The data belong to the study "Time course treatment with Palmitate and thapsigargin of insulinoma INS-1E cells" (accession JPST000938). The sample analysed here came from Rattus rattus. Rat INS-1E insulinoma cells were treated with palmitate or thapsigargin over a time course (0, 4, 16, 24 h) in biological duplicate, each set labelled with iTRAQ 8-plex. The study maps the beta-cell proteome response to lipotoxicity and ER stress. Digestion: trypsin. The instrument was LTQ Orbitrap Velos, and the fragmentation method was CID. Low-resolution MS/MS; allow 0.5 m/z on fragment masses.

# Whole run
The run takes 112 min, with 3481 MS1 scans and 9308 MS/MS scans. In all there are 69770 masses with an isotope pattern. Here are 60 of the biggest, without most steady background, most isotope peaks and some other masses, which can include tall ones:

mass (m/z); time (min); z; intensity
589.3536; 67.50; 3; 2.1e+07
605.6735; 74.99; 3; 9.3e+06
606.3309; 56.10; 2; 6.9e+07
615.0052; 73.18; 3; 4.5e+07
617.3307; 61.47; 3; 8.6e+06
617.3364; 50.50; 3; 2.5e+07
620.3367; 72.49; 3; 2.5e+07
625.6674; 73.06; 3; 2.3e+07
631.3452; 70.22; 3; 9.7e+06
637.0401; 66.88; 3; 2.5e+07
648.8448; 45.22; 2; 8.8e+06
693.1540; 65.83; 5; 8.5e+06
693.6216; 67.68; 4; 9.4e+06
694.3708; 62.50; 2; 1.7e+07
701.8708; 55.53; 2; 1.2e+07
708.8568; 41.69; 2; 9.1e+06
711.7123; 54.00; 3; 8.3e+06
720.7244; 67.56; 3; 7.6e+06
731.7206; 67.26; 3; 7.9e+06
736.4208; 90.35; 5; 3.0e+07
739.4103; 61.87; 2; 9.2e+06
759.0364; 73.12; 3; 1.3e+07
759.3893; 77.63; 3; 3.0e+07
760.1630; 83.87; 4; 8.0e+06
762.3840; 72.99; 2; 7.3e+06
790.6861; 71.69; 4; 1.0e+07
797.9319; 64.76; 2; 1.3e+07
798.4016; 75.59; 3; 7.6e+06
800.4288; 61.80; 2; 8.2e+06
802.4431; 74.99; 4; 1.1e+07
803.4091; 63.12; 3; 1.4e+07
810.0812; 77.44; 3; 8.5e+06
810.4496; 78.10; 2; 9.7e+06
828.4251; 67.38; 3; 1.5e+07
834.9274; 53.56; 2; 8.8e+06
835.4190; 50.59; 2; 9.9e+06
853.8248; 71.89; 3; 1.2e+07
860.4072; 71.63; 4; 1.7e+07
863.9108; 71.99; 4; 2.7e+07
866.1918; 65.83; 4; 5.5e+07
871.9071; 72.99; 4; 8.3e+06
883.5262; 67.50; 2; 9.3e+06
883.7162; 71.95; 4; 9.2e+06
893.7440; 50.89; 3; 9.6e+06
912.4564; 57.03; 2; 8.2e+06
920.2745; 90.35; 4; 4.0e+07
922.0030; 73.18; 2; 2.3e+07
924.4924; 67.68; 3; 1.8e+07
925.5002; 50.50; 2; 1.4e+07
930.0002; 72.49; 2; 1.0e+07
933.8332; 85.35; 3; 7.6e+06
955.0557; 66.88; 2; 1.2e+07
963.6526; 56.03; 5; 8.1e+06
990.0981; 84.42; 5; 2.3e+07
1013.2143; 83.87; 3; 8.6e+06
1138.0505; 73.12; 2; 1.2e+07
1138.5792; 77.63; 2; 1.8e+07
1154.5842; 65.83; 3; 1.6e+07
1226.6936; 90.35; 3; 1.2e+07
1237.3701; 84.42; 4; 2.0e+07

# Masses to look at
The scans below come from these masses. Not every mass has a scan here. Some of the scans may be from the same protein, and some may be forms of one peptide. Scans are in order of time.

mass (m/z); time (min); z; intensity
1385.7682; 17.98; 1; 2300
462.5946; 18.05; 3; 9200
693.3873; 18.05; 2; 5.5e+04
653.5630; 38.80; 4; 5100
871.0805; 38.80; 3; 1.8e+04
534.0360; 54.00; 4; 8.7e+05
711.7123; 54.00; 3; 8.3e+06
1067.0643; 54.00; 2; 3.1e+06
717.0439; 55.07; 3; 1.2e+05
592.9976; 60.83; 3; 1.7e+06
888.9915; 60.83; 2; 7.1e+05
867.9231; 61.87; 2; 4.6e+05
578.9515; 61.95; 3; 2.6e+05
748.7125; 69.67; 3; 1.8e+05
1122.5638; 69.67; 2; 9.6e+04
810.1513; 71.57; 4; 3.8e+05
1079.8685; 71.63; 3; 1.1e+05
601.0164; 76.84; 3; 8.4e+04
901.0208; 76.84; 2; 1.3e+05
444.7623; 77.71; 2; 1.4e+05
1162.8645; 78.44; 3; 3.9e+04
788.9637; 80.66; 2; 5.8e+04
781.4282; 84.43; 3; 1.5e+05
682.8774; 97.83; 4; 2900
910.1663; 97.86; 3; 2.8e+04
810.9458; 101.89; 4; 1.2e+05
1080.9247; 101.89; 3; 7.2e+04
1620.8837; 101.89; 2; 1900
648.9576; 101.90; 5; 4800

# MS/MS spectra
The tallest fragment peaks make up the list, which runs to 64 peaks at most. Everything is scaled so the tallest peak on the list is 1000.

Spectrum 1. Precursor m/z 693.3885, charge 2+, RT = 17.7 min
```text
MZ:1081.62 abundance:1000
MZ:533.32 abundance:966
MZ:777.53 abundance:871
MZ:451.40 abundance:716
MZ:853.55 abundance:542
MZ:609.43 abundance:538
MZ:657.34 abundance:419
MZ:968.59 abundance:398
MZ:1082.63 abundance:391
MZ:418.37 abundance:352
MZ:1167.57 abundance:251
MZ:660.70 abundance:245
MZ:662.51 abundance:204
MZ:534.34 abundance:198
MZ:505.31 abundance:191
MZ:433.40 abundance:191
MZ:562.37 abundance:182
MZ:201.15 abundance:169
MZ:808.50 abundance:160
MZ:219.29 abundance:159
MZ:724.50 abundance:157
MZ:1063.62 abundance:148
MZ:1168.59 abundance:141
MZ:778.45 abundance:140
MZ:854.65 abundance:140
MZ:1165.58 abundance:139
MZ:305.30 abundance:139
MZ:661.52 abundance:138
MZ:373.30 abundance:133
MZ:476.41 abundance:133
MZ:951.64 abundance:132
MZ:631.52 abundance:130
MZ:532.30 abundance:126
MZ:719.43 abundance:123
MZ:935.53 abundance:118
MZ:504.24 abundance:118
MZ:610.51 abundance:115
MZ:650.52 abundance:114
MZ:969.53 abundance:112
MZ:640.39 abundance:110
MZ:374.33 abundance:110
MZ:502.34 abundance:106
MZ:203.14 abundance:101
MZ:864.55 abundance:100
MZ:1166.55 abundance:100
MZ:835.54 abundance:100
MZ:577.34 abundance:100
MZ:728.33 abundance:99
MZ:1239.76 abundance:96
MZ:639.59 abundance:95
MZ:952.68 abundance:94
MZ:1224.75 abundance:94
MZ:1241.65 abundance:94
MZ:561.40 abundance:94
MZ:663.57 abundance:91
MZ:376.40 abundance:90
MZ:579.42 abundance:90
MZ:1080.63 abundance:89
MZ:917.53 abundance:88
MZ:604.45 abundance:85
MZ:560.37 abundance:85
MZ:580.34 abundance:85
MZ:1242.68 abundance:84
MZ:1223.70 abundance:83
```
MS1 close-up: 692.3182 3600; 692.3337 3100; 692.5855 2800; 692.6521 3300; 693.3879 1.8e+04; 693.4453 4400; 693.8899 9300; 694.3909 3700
Matched peaks: 418.37 (b1), 433.40 (y1-H2O), 451.40 (y1), 505.31 (a2 or y2-NH3), 533.32 (b2), 534.34 (b2 isotope), 609.43 (y3), 610.51 (y3 isotope), 662.51 (b3), 663.57 (b3 isotope), 724.50 (y4), 777.53 (b4), 778.45 (b4 isotope), 835.54 (y5-H2O), 853.55 (y5), 854.65 (y5 isotope), 864.55 (b5), 917.53 (b6-H2O), 935.53 (b6), 968.59 (y6), 969.53 (y6 isotope)
Leading candidate: [+304.2054]-LDEDSAK[+304.2054] (0.90)

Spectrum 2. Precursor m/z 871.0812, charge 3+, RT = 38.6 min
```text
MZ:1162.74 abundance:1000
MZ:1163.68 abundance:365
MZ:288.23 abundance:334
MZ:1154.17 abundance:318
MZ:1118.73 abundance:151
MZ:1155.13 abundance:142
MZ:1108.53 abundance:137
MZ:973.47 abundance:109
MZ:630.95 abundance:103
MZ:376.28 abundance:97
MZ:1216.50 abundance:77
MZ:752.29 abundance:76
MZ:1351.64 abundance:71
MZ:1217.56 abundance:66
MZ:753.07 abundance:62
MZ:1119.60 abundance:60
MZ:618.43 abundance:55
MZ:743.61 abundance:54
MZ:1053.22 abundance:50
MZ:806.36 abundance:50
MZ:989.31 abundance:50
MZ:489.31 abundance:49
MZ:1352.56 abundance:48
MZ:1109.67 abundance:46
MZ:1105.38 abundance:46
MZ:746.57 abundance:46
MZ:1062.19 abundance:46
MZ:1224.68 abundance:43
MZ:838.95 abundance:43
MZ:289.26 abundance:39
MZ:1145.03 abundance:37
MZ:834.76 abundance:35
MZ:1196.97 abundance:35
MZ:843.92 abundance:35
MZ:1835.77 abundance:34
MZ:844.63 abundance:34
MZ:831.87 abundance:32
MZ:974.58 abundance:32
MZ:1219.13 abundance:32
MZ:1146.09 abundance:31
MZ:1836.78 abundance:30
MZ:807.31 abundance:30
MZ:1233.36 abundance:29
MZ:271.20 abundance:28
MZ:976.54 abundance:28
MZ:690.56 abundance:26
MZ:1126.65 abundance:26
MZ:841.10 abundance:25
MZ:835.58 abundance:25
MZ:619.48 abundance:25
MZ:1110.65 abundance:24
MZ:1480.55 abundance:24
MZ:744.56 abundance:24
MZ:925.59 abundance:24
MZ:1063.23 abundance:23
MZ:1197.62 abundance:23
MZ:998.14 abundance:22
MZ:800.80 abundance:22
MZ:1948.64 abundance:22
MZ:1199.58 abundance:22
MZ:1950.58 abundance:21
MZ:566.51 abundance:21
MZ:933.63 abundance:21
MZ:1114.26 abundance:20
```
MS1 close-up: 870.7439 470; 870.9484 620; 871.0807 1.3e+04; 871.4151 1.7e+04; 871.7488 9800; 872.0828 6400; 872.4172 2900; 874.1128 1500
Matched peaks: 271.20 (y2-NH3), 288.23 (y2), 376.28 (b1), 489.31 (b2), 566.51 (y10(2+)), 618.43 (b3), 619.48 (b3 isotope), 630.95 (y11(2+)), 746.57 (b4), 933.63 (y16(2+)), 976.54 (b6-NH3), 1062.19 (y18(2+)), 1108.53 (b7), 1109.67 (b7 isotope), 1118.73 (y19(2+)), 1162.74 (b18(2+)), 1219.13 (b19(2+)), 1351.64 (b9), 1352.56 (b9 isotope), 1480.55 (b10)
Leading candidate: [+304.2054]-AIEQSC[+57.0215]DQDENGNRTSVDLR (0.99)

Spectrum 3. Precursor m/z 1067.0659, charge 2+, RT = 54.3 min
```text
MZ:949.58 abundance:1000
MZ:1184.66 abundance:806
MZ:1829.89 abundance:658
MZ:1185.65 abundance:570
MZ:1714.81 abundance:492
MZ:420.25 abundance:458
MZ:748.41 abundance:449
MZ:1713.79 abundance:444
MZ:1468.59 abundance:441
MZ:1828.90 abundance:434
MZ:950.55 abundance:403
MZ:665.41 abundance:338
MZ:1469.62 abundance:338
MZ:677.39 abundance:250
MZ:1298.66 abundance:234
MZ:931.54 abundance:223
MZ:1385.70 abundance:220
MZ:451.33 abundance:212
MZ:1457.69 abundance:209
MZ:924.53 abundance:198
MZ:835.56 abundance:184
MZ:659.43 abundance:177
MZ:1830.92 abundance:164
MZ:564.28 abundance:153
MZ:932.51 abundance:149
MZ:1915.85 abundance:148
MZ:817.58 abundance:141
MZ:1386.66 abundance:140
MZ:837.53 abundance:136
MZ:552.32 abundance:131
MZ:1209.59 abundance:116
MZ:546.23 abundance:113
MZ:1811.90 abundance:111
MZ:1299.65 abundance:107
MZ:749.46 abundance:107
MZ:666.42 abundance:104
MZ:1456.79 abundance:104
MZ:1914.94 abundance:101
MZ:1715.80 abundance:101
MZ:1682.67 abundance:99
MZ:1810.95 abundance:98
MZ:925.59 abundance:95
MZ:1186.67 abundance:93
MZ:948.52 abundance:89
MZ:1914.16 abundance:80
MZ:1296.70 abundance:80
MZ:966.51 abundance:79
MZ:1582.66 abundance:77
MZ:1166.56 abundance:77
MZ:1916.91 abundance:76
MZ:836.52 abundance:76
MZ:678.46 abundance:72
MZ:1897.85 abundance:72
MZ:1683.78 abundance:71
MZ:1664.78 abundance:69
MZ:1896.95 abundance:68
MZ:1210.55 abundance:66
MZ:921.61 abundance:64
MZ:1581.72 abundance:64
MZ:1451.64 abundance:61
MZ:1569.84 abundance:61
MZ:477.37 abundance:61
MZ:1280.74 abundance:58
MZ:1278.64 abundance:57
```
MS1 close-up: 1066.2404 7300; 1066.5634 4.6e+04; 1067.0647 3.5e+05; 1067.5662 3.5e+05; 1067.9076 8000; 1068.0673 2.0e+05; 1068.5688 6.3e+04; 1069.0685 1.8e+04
Matched peaks: 420.25 (b1), 451.33 (y1), 477.37 (b2), 546.23 (b3-H2O), 552.32 (y2), 564.28 (b3), 659.43 (b4-H2O), 665.41 (y3), 666.42 (y3 isotope), 677.39 (b4), 678.46 (b4 isotope), 748.41 (b5), 749.46 (b5 isotope), 817.58 (b6-H2O), 835.56 (b6), 836.52 (b6 isotope), 837.53 (y5), 921.61 (a7), 924.53 (y6), 925.59 (y6 isotope), 931.54 (b7-H2O), 949.58 (b7), 950.55 (b7 isotope), 1166.56 (y8-H2O), 1184.66 (y8), 1185.65 (y8 isotope), 1209.59 (b9), 1210.55 (b9 isotope), 1278.64 (b10-H2O), 1280.74 (y9-H2O), 1296.70 (b10), 1298.66 (y9), 1299.65 (y9 isotope), 1385.70 (y10), 1386.66 (y10 isotope), 1451.64 (b12-NH3), 1456.79 (y11), 1468.59 (b12), 1469.62 (b12 isotope), 1569.84 (y12), 1581.72 (b13), 1582.66 (b13 isotope), 1664.78 (b14-H2O), 1682.67 (b14), 1683.78 (b14 isotope), 1713.79 (y14), 1714.81 (y14 isotope)
Leading candidate: [+304.2054]-DGSLASNPYSGDLTK[+304.2054] (0.99)

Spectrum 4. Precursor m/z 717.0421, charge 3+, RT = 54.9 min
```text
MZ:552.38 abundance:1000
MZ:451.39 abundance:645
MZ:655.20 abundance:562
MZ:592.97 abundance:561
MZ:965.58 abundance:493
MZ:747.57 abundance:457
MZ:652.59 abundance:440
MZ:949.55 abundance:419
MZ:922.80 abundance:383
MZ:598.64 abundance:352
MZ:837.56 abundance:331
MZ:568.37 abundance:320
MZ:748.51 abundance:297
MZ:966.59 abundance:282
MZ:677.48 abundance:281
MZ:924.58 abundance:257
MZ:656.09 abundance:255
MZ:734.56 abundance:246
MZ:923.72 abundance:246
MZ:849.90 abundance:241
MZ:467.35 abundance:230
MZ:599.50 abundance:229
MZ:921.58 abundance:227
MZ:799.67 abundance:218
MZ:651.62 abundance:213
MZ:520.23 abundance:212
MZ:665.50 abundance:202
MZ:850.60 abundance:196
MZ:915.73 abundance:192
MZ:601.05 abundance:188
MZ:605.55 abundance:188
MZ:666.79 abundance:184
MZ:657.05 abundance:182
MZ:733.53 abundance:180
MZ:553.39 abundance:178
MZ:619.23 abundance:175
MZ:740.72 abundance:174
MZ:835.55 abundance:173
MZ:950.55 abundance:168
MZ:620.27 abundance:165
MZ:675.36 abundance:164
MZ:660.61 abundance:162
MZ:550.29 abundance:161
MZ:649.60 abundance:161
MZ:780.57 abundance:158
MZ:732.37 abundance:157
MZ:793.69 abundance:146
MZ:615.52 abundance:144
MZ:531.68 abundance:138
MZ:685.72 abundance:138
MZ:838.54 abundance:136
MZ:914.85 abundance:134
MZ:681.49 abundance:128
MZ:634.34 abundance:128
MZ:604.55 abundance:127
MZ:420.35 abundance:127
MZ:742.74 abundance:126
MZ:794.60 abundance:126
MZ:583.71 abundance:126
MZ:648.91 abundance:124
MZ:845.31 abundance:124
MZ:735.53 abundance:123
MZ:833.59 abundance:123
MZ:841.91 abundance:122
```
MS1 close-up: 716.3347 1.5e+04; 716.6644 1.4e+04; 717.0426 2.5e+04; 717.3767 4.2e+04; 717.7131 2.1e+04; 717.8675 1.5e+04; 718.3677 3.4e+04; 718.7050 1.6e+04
Compared with scan 3, the neutral mass is about 15.99 Da heavier. The peaks in common include that scan's b4, b6, b7, y1, y2, y3, y5 and y6.
Matched peaks: 420.35 (b1), 451.39 (y1), 552.38 (y2), 553.39 (y2 isotope), 601.05 (y8(2+)), 665.50 (y3), 677.48 (b4), 780.57 (y4), 793.69 (y12(2+)), 799.67 (b13(2+)), 835.55 (b6), 837.56 (y5), 838.54 (y5 isotope), 924.58 (y6), 949.55 (b7), 950.55 (b7 isotope)
Leading candidate: [+304.2054]-DGSLASNP[+15.9949]YSGDLTK[+304.2054] (0.65)

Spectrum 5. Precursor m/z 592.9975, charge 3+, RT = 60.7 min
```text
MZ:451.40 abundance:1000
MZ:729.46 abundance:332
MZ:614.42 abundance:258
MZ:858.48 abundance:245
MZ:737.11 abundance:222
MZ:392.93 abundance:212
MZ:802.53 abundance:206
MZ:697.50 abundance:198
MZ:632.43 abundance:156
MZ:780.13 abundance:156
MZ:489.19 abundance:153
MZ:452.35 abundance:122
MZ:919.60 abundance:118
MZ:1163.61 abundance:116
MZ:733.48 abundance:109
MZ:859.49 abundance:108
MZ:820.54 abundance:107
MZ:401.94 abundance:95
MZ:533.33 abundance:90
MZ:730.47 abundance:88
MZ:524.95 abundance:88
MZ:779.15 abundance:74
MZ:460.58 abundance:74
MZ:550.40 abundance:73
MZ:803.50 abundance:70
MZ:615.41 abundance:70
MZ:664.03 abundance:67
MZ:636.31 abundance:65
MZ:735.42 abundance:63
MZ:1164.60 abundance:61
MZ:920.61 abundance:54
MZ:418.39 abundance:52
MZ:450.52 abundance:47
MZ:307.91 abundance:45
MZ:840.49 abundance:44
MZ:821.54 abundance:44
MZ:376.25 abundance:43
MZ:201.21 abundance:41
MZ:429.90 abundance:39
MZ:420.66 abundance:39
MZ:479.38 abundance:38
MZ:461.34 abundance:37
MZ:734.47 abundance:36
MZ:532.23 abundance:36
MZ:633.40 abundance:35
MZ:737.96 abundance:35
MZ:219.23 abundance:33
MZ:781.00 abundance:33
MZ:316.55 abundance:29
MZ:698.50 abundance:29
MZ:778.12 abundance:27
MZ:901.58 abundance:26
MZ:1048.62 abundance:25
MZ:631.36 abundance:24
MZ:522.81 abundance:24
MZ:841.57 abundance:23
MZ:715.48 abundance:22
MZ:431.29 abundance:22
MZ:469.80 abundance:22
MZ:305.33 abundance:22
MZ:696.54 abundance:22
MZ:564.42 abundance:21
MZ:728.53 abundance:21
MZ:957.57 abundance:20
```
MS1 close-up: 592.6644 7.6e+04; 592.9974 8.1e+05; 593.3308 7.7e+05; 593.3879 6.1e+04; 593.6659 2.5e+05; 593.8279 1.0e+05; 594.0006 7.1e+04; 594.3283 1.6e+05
Matched peaks: 401.94 (b5-H2O(2+)), 418.39 (b1), 429.90 (y4(2+)), 451.40 (y1), 452.35 (y1 isotope), 479.38 (y5(2+)), 522.81 (y6(2+)), 524.95 (b7(2+)), 533.33 (b2), 614.42 (y2), 615.41 (y2 isotope), 632.43 (b3), 633.40 (b3 isotope), 664.03 (b9(2+)), 715.48 (b4-H2O), 729.46 (y3), 730.47 (y3 isotope), 733.48 (b4), 734.47 (b4 isotope), 802.53 (b5-H2O), 803.50 (b5-H2O isotope), 820.54 (b5), 821.54 (b5 isotope), 840.49 (y4-H2O), 841.57 (y4-H2O isotope), 858.48 (y4), 859.49 (y4 isotope), 901.58 (b6-H2O), 919.60 (b6), 920.61 (b6 isotope), 957.57 (y5), 1048.62 (b7), 1163.61 (b8), 1164.60 (b8 isotope)
Leading candidate: [+304.2054]-LDVTSVEDYK[+304.2054] (0.99)

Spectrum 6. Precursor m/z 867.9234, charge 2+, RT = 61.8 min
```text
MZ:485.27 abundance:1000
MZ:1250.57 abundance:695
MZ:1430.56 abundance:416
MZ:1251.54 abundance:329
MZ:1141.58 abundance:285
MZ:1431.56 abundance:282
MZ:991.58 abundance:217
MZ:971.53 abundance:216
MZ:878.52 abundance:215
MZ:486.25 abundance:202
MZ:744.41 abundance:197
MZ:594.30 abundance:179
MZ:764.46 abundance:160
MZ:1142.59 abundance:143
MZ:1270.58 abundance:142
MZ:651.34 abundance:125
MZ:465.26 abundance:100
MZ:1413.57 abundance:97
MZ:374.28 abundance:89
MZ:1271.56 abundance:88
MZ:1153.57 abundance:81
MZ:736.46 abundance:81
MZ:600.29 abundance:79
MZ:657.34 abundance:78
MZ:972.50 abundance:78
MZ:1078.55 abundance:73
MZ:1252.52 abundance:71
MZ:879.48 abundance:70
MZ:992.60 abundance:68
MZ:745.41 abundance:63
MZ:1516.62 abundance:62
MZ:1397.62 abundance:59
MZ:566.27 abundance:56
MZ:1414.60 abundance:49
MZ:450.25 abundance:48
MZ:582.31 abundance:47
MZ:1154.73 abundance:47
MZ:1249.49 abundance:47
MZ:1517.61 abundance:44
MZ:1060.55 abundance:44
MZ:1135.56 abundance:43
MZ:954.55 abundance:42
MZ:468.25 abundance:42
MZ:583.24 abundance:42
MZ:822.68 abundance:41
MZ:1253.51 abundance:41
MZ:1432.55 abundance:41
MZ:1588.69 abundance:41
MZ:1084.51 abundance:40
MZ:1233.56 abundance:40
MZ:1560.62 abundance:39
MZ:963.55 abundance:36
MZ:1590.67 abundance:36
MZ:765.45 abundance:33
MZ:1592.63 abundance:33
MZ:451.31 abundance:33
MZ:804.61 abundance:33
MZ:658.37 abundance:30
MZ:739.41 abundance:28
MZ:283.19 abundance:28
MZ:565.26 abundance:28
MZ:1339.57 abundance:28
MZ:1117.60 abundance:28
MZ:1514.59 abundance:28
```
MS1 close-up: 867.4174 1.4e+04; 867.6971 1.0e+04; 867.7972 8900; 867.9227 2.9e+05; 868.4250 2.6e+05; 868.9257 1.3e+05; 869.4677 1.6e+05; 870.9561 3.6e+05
Matched peaks: 465.26 (b1), 468.25 (y3-NH3), 485.27 (y3), 486.25 (y3 isotope), 566.27 (a2), 582.31 (y4-H2O), 594.30 (b2), 600.29 (y4), 651.34 (b3), 657.34 (y5), 658.37 (y5 isotope), 736.46 (a4), 744.41 (y6), 745.41 (y6 isotope), 764.46 (b4), 765.45 (b4 isotope), 878.52 (b5), 879.48 (b5 isotope), 954.55 (y8-NH3), 963.55 (a6), 971.53 (y8), 972.50 (y8 isotope), 991.58 (b6), 992.60 (b6 isotope), 1060.55 (b7-H2O), 1078.55 (b7), 1084.51 (y9), 1117.60 (b8-H2O), 1135.56 (b8), 1141.58 (y10), 1142.59 (y10 isotope), 1233.56 (b9-NH3), 1250.57 (b9), 1251.54 (b9 isotope), 1270.58 (y11), 1271.56 (y11 isotope), 1397.62 (b10), 1560.62 (b11)
Leading candidate: [+304.2054]-C[+57.0215]EGINISGN[+0.9840]FYR (0.99)

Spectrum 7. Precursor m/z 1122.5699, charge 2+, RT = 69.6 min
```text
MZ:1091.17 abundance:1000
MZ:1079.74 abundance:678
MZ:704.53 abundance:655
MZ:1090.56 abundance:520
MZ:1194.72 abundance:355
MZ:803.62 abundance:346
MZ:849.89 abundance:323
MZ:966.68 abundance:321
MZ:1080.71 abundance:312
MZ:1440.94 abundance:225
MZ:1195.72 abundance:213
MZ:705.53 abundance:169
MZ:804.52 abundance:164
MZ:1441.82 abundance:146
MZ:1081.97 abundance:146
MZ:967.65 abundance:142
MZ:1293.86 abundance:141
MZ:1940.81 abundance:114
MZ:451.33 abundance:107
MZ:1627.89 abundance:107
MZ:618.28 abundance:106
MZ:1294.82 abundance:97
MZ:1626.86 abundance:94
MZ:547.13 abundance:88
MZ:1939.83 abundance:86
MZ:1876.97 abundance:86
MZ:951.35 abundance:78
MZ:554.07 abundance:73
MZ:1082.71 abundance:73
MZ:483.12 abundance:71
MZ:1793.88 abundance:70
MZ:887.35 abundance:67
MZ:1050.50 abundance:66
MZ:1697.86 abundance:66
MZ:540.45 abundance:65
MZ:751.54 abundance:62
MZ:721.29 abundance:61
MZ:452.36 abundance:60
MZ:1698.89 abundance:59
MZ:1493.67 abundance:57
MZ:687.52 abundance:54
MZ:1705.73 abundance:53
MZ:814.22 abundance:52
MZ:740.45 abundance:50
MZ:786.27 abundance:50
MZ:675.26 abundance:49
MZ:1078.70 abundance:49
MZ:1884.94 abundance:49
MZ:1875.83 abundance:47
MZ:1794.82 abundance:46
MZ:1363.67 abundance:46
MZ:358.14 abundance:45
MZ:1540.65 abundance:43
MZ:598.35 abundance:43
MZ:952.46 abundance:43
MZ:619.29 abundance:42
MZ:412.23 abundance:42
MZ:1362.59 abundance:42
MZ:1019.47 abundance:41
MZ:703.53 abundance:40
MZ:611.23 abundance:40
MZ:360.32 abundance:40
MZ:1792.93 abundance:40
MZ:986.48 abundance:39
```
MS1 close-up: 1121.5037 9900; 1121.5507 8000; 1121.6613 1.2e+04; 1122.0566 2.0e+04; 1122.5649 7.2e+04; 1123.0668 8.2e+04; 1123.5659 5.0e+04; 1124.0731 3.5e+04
Matched peaks: 451.33 (y1), 547.13 (b4), 618.28 (b5), 619.29 (b5 isotope), 675.26 (b6), 687.52 (y3-NH3), 704.53 (y3), 705.53 (y3 isotope), 786.27 (b7-H2O), 803.62 (y4), 804.52 (y4 isotope), 814.22 (y11(2+)), 849.89 (y12(2+)), 951.35 (b8), 952.46 (b8 isotope), 966.68 (y5), 967.65 (y5 isotope), 1050.50 (b9), 1079.74 (y6), 1080.71 (y6 isotope), 1194.72 (y7), 1195.72 (y7 isotope), 1293.86 (y8), 1294.82 (y8 isotope), 1440.94 (y9), 1441.82 (y9 isotope), 1540.65 (b13), 1626.86 (y11), 1627.89 (y11 isotope), 1697.86 (y12), 1698.89 (y12 isotope), 1793.88 (b15), 1794.82 (b15 isotope)
Leading candidate: [+42.0106]-M[+15.9949]QNDAGEFVDLYVPRK[+304.2054] (0.99)

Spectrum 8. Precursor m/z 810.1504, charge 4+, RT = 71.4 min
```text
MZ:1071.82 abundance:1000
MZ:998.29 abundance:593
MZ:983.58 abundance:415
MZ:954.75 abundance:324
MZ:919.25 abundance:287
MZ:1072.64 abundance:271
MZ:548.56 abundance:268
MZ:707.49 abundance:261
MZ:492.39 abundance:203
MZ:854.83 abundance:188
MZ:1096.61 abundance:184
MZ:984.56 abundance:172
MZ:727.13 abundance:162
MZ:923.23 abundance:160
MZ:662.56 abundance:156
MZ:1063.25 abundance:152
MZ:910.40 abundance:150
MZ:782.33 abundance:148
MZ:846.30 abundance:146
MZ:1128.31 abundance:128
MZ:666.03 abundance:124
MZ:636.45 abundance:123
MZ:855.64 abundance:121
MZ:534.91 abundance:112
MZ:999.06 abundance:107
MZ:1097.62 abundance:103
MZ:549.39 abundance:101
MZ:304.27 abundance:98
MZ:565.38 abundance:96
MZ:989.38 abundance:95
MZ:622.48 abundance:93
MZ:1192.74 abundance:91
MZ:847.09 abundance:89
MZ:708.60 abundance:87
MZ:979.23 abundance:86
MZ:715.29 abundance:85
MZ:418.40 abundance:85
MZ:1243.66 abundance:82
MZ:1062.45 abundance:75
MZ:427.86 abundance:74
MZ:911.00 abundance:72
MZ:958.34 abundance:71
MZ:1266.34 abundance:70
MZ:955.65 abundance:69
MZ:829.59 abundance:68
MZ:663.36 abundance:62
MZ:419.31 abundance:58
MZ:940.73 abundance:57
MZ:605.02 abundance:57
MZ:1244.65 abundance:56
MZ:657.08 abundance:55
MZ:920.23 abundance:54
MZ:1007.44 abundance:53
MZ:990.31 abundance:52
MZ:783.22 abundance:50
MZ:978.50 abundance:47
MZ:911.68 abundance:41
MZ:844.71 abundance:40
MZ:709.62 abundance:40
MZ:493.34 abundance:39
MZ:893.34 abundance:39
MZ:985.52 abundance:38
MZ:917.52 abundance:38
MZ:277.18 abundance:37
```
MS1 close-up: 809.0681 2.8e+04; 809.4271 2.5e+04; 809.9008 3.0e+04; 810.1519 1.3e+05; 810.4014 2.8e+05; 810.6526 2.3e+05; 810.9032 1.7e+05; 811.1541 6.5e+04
Matched peaks: 304.27 (y2), 418.40 (b1), 492.39 (b6(2+)), 548.56 (y6(2+)), 565.38 (b2), 605.02 (y7(2+)), 622.48 (b8(2+)), 636.45 (b3), 662.56 (y8(2+)), 666.03 (y14(3+) or b9(2+)), 707.49 (b4), 708.60 (b4 isotope), 727.13 (y9(2+)), 829.59 (b12(2+)), 854.83 (y11(2+)), 919.25 (y12(2+)), 954.75 (y13(2+)), 983.58 (b6), 984.56 (b6 isotope), 998.29 (y14(2+)), 1063.25 (b16-H2O(2+) or y15-NH3(2+)), 1071.82 (y15(2+)), 1096.61 (b7), 1097.62 (b7 isotope), 1128.31 (y16(2+)), 1192.74 (y17(2+)), 1243.66 (b8), 1244.65 (b8 isotope), 1266.34 (y18(2+))
Leading candidate: [+304.2054]-LM[+15.9949]AAM[+15.9949]EIFSAQQQEDIK[+304.2054]DEDER (0.99)

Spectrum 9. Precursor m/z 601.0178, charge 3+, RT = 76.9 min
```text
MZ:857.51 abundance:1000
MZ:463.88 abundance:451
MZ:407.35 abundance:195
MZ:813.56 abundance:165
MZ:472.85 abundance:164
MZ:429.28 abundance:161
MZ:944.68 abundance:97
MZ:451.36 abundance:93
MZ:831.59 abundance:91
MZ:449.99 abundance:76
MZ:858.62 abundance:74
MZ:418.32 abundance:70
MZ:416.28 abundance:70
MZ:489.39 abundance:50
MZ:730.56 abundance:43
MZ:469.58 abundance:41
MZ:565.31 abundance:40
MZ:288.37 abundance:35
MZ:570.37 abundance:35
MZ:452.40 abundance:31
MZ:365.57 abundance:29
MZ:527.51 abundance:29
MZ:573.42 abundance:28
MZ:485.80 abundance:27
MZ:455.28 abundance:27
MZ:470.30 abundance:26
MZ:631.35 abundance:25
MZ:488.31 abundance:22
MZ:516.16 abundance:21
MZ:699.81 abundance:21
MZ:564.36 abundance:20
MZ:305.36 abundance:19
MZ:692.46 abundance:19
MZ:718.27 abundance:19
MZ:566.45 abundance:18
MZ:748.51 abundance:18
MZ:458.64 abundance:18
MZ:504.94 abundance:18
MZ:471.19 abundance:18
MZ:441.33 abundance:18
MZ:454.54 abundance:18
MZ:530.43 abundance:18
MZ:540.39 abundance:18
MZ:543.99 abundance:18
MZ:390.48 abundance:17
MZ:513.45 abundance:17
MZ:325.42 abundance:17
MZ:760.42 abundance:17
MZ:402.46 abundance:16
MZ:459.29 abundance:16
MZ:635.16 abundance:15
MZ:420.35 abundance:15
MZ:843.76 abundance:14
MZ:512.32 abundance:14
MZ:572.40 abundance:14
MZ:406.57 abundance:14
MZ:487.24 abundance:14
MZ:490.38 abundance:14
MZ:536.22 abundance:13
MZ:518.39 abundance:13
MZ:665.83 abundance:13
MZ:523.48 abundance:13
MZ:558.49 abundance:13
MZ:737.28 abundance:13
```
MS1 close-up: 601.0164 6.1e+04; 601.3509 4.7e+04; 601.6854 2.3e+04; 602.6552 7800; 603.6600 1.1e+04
Matched peaks: 288.37 (y2), 418.32 (b1), 429.28 (y7(2+)), 463.88 (b6-H2O(2+)), 472.85 (b6(2+)), 485.80 (y8(2+)), 489.39 (b2), 490.38 (b2 isotope), 631.35 (y5), 730.56 (b4), 813.56 (b5-H2O), 831.59 (b5), 857.51 (y7), 858.62 (y7 isotope), 944.68 (b6)
Leading candidate: [+304.2054]-LALQTIPEDLDLR (0.99)

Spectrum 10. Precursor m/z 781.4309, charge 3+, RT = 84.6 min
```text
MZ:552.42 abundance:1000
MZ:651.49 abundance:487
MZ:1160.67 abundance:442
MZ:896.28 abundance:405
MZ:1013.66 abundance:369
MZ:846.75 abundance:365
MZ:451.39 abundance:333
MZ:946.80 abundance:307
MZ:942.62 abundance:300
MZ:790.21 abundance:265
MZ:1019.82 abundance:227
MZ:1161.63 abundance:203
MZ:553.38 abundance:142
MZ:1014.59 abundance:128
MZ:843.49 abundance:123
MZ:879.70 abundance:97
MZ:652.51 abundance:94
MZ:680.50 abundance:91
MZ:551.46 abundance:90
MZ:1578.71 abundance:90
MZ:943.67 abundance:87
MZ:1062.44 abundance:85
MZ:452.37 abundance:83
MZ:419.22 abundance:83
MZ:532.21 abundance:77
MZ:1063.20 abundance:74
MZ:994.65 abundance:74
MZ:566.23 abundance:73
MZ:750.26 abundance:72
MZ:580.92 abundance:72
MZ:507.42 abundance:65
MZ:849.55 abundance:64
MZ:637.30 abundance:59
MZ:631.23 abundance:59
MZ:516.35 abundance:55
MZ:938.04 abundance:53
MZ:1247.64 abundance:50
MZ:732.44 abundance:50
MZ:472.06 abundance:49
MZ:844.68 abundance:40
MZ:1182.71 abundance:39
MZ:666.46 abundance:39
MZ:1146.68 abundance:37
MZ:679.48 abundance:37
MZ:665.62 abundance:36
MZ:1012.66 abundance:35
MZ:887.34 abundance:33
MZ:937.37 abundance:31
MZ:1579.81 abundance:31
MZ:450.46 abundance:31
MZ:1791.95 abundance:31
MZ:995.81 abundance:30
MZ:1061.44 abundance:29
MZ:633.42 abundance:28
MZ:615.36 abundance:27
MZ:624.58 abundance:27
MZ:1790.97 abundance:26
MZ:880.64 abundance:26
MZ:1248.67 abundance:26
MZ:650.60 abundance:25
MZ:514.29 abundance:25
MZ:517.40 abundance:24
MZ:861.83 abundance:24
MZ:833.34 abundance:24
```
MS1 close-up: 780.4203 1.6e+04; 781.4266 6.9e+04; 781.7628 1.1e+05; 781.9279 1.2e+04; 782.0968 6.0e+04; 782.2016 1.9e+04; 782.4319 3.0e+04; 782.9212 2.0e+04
Matched peaks: 451.39 (y1), 551.46 (b2), 552.42 (y2), 553.38 (y2 isotope), 580.92 (b7(2+)), 615.36 (b8-H2O(2+)), 624.58 (b8(2+)), 633.42 (y3-H2O), 651.49 (y3), 665.62 (y9(2+)), 680.50 (b3), 732.44 (b10(2+)), 790.21 (b11(2+)), 843.49 (b4), 844.68 (b4 isotope), 846.75 (b12(2+)), 879.70 (y5), 880.64 (y5 isotope), 896.28 (b13(2+)), 942.62 (b5), 943.67 (b5 isotope), 946.80 (b14(2+)), 994.65 (y6), 995.81 (y6 isotope), 1013.66 (b6), 1014.59 (b6 isotope), 1160.67 (b7), 1161.63 (b7 isotope), 1182.71 (y8), 1247.64 (b8), 1248.67 (b8 isotope), 1578.71 (b11), 1579.81 (b11 isotope), 1790.97 (b13)
Leading candidate: [+304.2054]-FVEYVAFSTDDLVTK[+304.2054] (0.99)

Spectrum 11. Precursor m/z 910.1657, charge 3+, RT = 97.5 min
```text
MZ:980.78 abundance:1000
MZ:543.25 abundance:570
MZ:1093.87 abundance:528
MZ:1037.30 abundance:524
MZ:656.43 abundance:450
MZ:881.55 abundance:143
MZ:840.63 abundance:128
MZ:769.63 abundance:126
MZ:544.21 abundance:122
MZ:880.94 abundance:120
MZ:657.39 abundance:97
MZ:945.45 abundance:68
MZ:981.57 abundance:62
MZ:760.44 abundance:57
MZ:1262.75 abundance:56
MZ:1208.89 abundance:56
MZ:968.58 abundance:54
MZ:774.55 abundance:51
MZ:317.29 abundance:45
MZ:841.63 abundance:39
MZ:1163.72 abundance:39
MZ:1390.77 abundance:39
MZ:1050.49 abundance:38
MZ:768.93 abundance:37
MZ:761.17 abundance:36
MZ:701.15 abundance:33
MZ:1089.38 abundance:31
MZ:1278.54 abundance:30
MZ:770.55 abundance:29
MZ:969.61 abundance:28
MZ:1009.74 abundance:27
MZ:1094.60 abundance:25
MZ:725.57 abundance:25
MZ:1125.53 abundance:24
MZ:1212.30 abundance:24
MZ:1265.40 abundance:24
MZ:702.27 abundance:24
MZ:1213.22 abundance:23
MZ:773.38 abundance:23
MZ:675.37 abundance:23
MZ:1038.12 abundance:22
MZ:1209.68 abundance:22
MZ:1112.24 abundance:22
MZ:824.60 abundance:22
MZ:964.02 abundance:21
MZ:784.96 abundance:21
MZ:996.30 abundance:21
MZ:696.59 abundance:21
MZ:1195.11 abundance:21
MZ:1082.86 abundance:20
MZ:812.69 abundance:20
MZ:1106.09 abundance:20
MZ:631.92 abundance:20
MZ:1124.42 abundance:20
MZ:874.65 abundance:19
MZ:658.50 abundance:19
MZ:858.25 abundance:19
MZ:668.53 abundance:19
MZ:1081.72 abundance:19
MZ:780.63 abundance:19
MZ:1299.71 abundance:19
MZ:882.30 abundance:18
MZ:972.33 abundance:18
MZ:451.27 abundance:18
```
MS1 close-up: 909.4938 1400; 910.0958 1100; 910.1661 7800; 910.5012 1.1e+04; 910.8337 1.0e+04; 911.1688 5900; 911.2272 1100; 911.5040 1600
Matched peaks: 317.29 (y3), 543.25 (y5), 544.21 (y5 isotope), 656.43 (y6), 657.39 (y6 isotope), 675.37 (b3), 760.44 (b10(2+)), 769.63 (y7), 770.55 (y7 isotope), 774.55 (b4), 824.60 (b11(2+)), 840.63 (y8), 841.63 (y8 isotope), 880.94 (b12(2+)), 968.58 (y9), 969.61 (y9 isotope), 980.78 (b14(2+)), 1037.30 (b15(2+)), 1050.49 (b6), 1081.72 (y10), 1093.87 (b16(2+)), 1163.72 (b7), 1262.75 (b8), 1390.77 (b9)
Leading candidate: [+304.2054]-EQIVEM[+15.9949]LVQEQLQAILPEAAR (0.99)

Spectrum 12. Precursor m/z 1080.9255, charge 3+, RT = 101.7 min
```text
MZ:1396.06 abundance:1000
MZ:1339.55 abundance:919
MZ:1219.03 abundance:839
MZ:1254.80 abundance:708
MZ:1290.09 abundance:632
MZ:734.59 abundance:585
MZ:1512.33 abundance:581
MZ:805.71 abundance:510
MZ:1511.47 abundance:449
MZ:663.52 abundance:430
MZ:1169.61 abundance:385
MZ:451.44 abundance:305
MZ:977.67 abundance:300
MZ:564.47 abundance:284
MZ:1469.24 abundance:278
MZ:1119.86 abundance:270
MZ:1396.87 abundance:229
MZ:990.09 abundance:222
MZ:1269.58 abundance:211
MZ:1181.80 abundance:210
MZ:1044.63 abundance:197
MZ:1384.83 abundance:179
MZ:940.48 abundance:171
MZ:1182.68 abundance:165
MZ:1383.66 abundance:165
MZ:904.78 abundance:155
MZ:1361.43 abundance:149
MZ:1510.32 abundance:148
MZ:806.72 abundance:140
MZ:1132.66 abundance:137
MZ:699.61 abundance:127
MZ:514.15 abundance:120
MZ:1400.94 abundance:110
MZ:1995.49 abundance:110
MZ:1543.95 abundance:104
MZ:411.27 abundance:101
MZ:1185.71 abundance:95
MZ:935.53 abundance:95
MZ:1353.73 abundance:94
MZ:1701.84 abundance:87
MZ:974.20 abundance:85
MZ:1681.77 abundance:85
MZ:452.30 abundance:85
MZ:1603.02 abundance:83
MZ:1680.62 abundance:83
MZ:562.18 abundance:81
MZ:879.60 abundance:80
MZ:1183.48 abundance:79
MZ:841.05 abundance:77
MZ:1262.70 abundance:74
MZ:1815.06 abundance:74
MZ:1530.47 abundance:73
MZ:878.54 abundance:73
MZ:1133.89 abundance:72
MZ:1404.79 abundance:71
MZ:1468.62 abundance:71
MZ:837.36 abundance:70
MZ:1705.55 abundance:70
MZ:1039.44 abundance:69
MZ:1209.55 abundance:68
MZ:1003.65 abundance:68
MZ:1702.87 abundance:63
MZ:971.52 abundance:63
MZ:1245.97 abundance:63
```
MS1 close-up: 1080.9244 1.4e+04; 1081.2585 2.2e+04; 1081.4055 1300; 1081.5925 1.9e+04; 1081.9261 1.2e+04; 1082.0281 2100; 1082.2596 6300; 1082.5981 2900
Matched peaks: 451.44 (y1), 452.30 (y1 isotope), 564.47 (y2), 663.52 (y3), 734.59 (y4), 805.71 (y5 or b12(2+)), 841.05 (b13(2+)), 878.54 (b5), 904.78 (y6), 977.67 (b6), 1003.65 (y7), 1119.86 (b18(2+)), 1132.66 (y19(2+)), 1181.80 (b8), 1182.68 (b8 isotope), 1209.55 (b20-H2O(2+)), 1219.03 (b20(2+)), 1245.97 (y9), 1290.09 (b22(2+)), 1339.55 (b23(2+)), 1383.66 (b10), 1384.83 (b10 isotope), 1396.06 (b24(2+))
Leading candidate: [+304.2054]-NAM[+15.9949]QIVGFSDPEAESVLEVVAAVLK[+304.2054] (0.99)

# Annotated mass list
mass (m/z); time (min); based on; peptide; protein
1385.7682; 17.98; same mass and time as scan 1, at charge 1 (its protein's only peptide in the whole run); [+304.2054]-LDEDSAK[+304.2054]; Ppfia3 (rests on one peptide)
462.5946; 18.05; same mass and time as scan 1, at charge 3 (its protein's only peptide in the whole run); [+304.2054]-LDEDSAK[+304.2054]; Ppfia3 (rests on one peptide)
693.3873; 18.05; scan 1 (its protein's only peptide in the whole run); [+304.2054]-LDEDSAK[+304.2054]; Ppfia3 (rests on one peptide)
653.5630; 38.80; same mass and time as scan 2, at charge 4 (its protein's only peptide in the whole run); [+304.2054]-AIEQSC[+57.0215]DQDENGNRTSVDLR; Stx2 (rests on one peptide)
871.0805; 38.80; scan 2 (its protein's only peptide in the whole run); [+304.2054]-AIEQSC[+57.0215]DQDENGNRTSVDLR; Stx2 (rests on one peptide)
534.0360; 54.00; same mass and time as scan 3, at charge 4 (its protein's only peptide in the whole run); [+304.2054]-DGSLASNPYSGDLTK[+304.2054]; Ubap2l (rests on one peptide)
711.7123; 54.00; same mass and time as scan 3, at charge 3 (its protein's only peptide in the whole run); [+304.2054]-DGSLASNPYSGDLTK[+304.2054]; Ubap2l (rests on one peptide)
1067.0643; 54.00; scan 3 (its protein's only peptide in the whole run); [+304.2054]-DGSLASNPYSGDLTK[+304.2054]; Ubap2l (rests on one peptide)
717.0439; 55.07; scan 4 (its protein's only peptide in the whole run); [+304.2054]-DGSLASNP[+15.9949]YSGDLTK[+304.2054] (uncertain); Ubap2l, if the peptide is right (rests on one peptide)
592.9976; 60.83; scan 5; [+304.2054]-LDVTSVEDYK[+304.2054]; Cct5
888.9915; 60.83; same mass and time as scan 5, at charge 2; [+304.2054]-LDVTSVEDYK[+304.2054]; Cct5
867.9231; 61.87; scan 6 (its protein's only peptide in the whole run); [+304.2054]-C[+57.0215]EGINISGN[+0.9840]FYR; Rpl13a (rests on one peptide)
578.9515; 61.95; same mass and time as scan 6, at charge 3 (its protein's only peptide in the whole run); [+304.2054]-C[+57.0215]EGINISGN[+0.9840]FYR; Rpl13a (rests on one peptide)
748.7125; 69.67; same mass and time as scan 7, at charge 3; [+42.0106]-M[+15.9949]QNDAGEFVDLYVPRK[+304.2054]; Rps21
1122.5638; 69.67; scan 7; [+42.0106]-M[+15.9949]QNDAGEFVDLYVPRK[+304.2054]; Rps21
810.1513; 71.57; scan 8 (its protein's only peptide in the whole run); [+304.2054]-LM[+15.9949]AAM[+15.9949]EIFSAQQQEDIK[+304.2054]DEDER; Faf1 (rests on one peptide)
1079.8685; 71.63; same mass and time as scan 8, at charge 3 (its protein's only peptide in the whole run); [+304.2054]-LM[+15.9949]AAM[+15.9949]EIFSAQQQEDIK[+304.2054]DEDER; Faf1 (rests on one peptide)
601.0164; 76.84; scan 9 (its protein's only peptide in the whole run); [+304.2054]-LALQTIPEDLDLR; Papola (rests on one peptide)
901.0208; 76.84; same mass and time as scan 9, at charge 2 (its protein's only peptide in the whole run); [+304.2054]-LALQTIPEDLDLR; Papola (rests on one peptide)
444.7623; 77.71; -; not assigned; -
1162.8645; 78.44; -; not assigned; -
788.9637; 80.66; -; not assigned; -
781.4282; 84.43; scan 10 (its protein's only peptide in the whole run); [+304.2054]-FVEYVAFSTDDLVTK[+304.2054]; Xylt1 (rests on one peptide)
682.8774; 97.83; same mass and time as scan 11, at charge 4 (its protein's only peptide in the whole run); [+304.2054]-EQIVEM[+15.9949]LVQEQLQAILPEAAR; Scand1 (rests on one peptide)
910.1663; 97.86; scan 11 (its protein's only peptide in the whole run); [+304.2054]-EQIVEM[+15.9949]LVQEQLQAILPEAAR; Scand1 (rests on one peptide)
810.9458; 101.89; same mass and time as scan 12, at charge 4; [+304.2054]-NAM[+15.9949]QIVGFSDPEAESVLEVVAAVLK[+304.2054]; Myo1b
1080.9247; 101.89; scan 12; [+304.2054]-NAM[+15.9949]QIVGFSDPEAESVLEVVAAVLK[+304.2054]; Myo1b
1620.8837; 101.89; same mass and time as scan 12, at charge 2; [+304.2054]-NAM[+15.9949]QIVGFSDPEAESVLEVVAAVLK[+304.2054]; Myo1b
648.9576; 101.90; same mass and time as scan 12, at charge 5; [+304.2054]-NAM[+15.9949]QIVGFSDPEAESVLEVVAAVLK[+304.2054]; Myo1b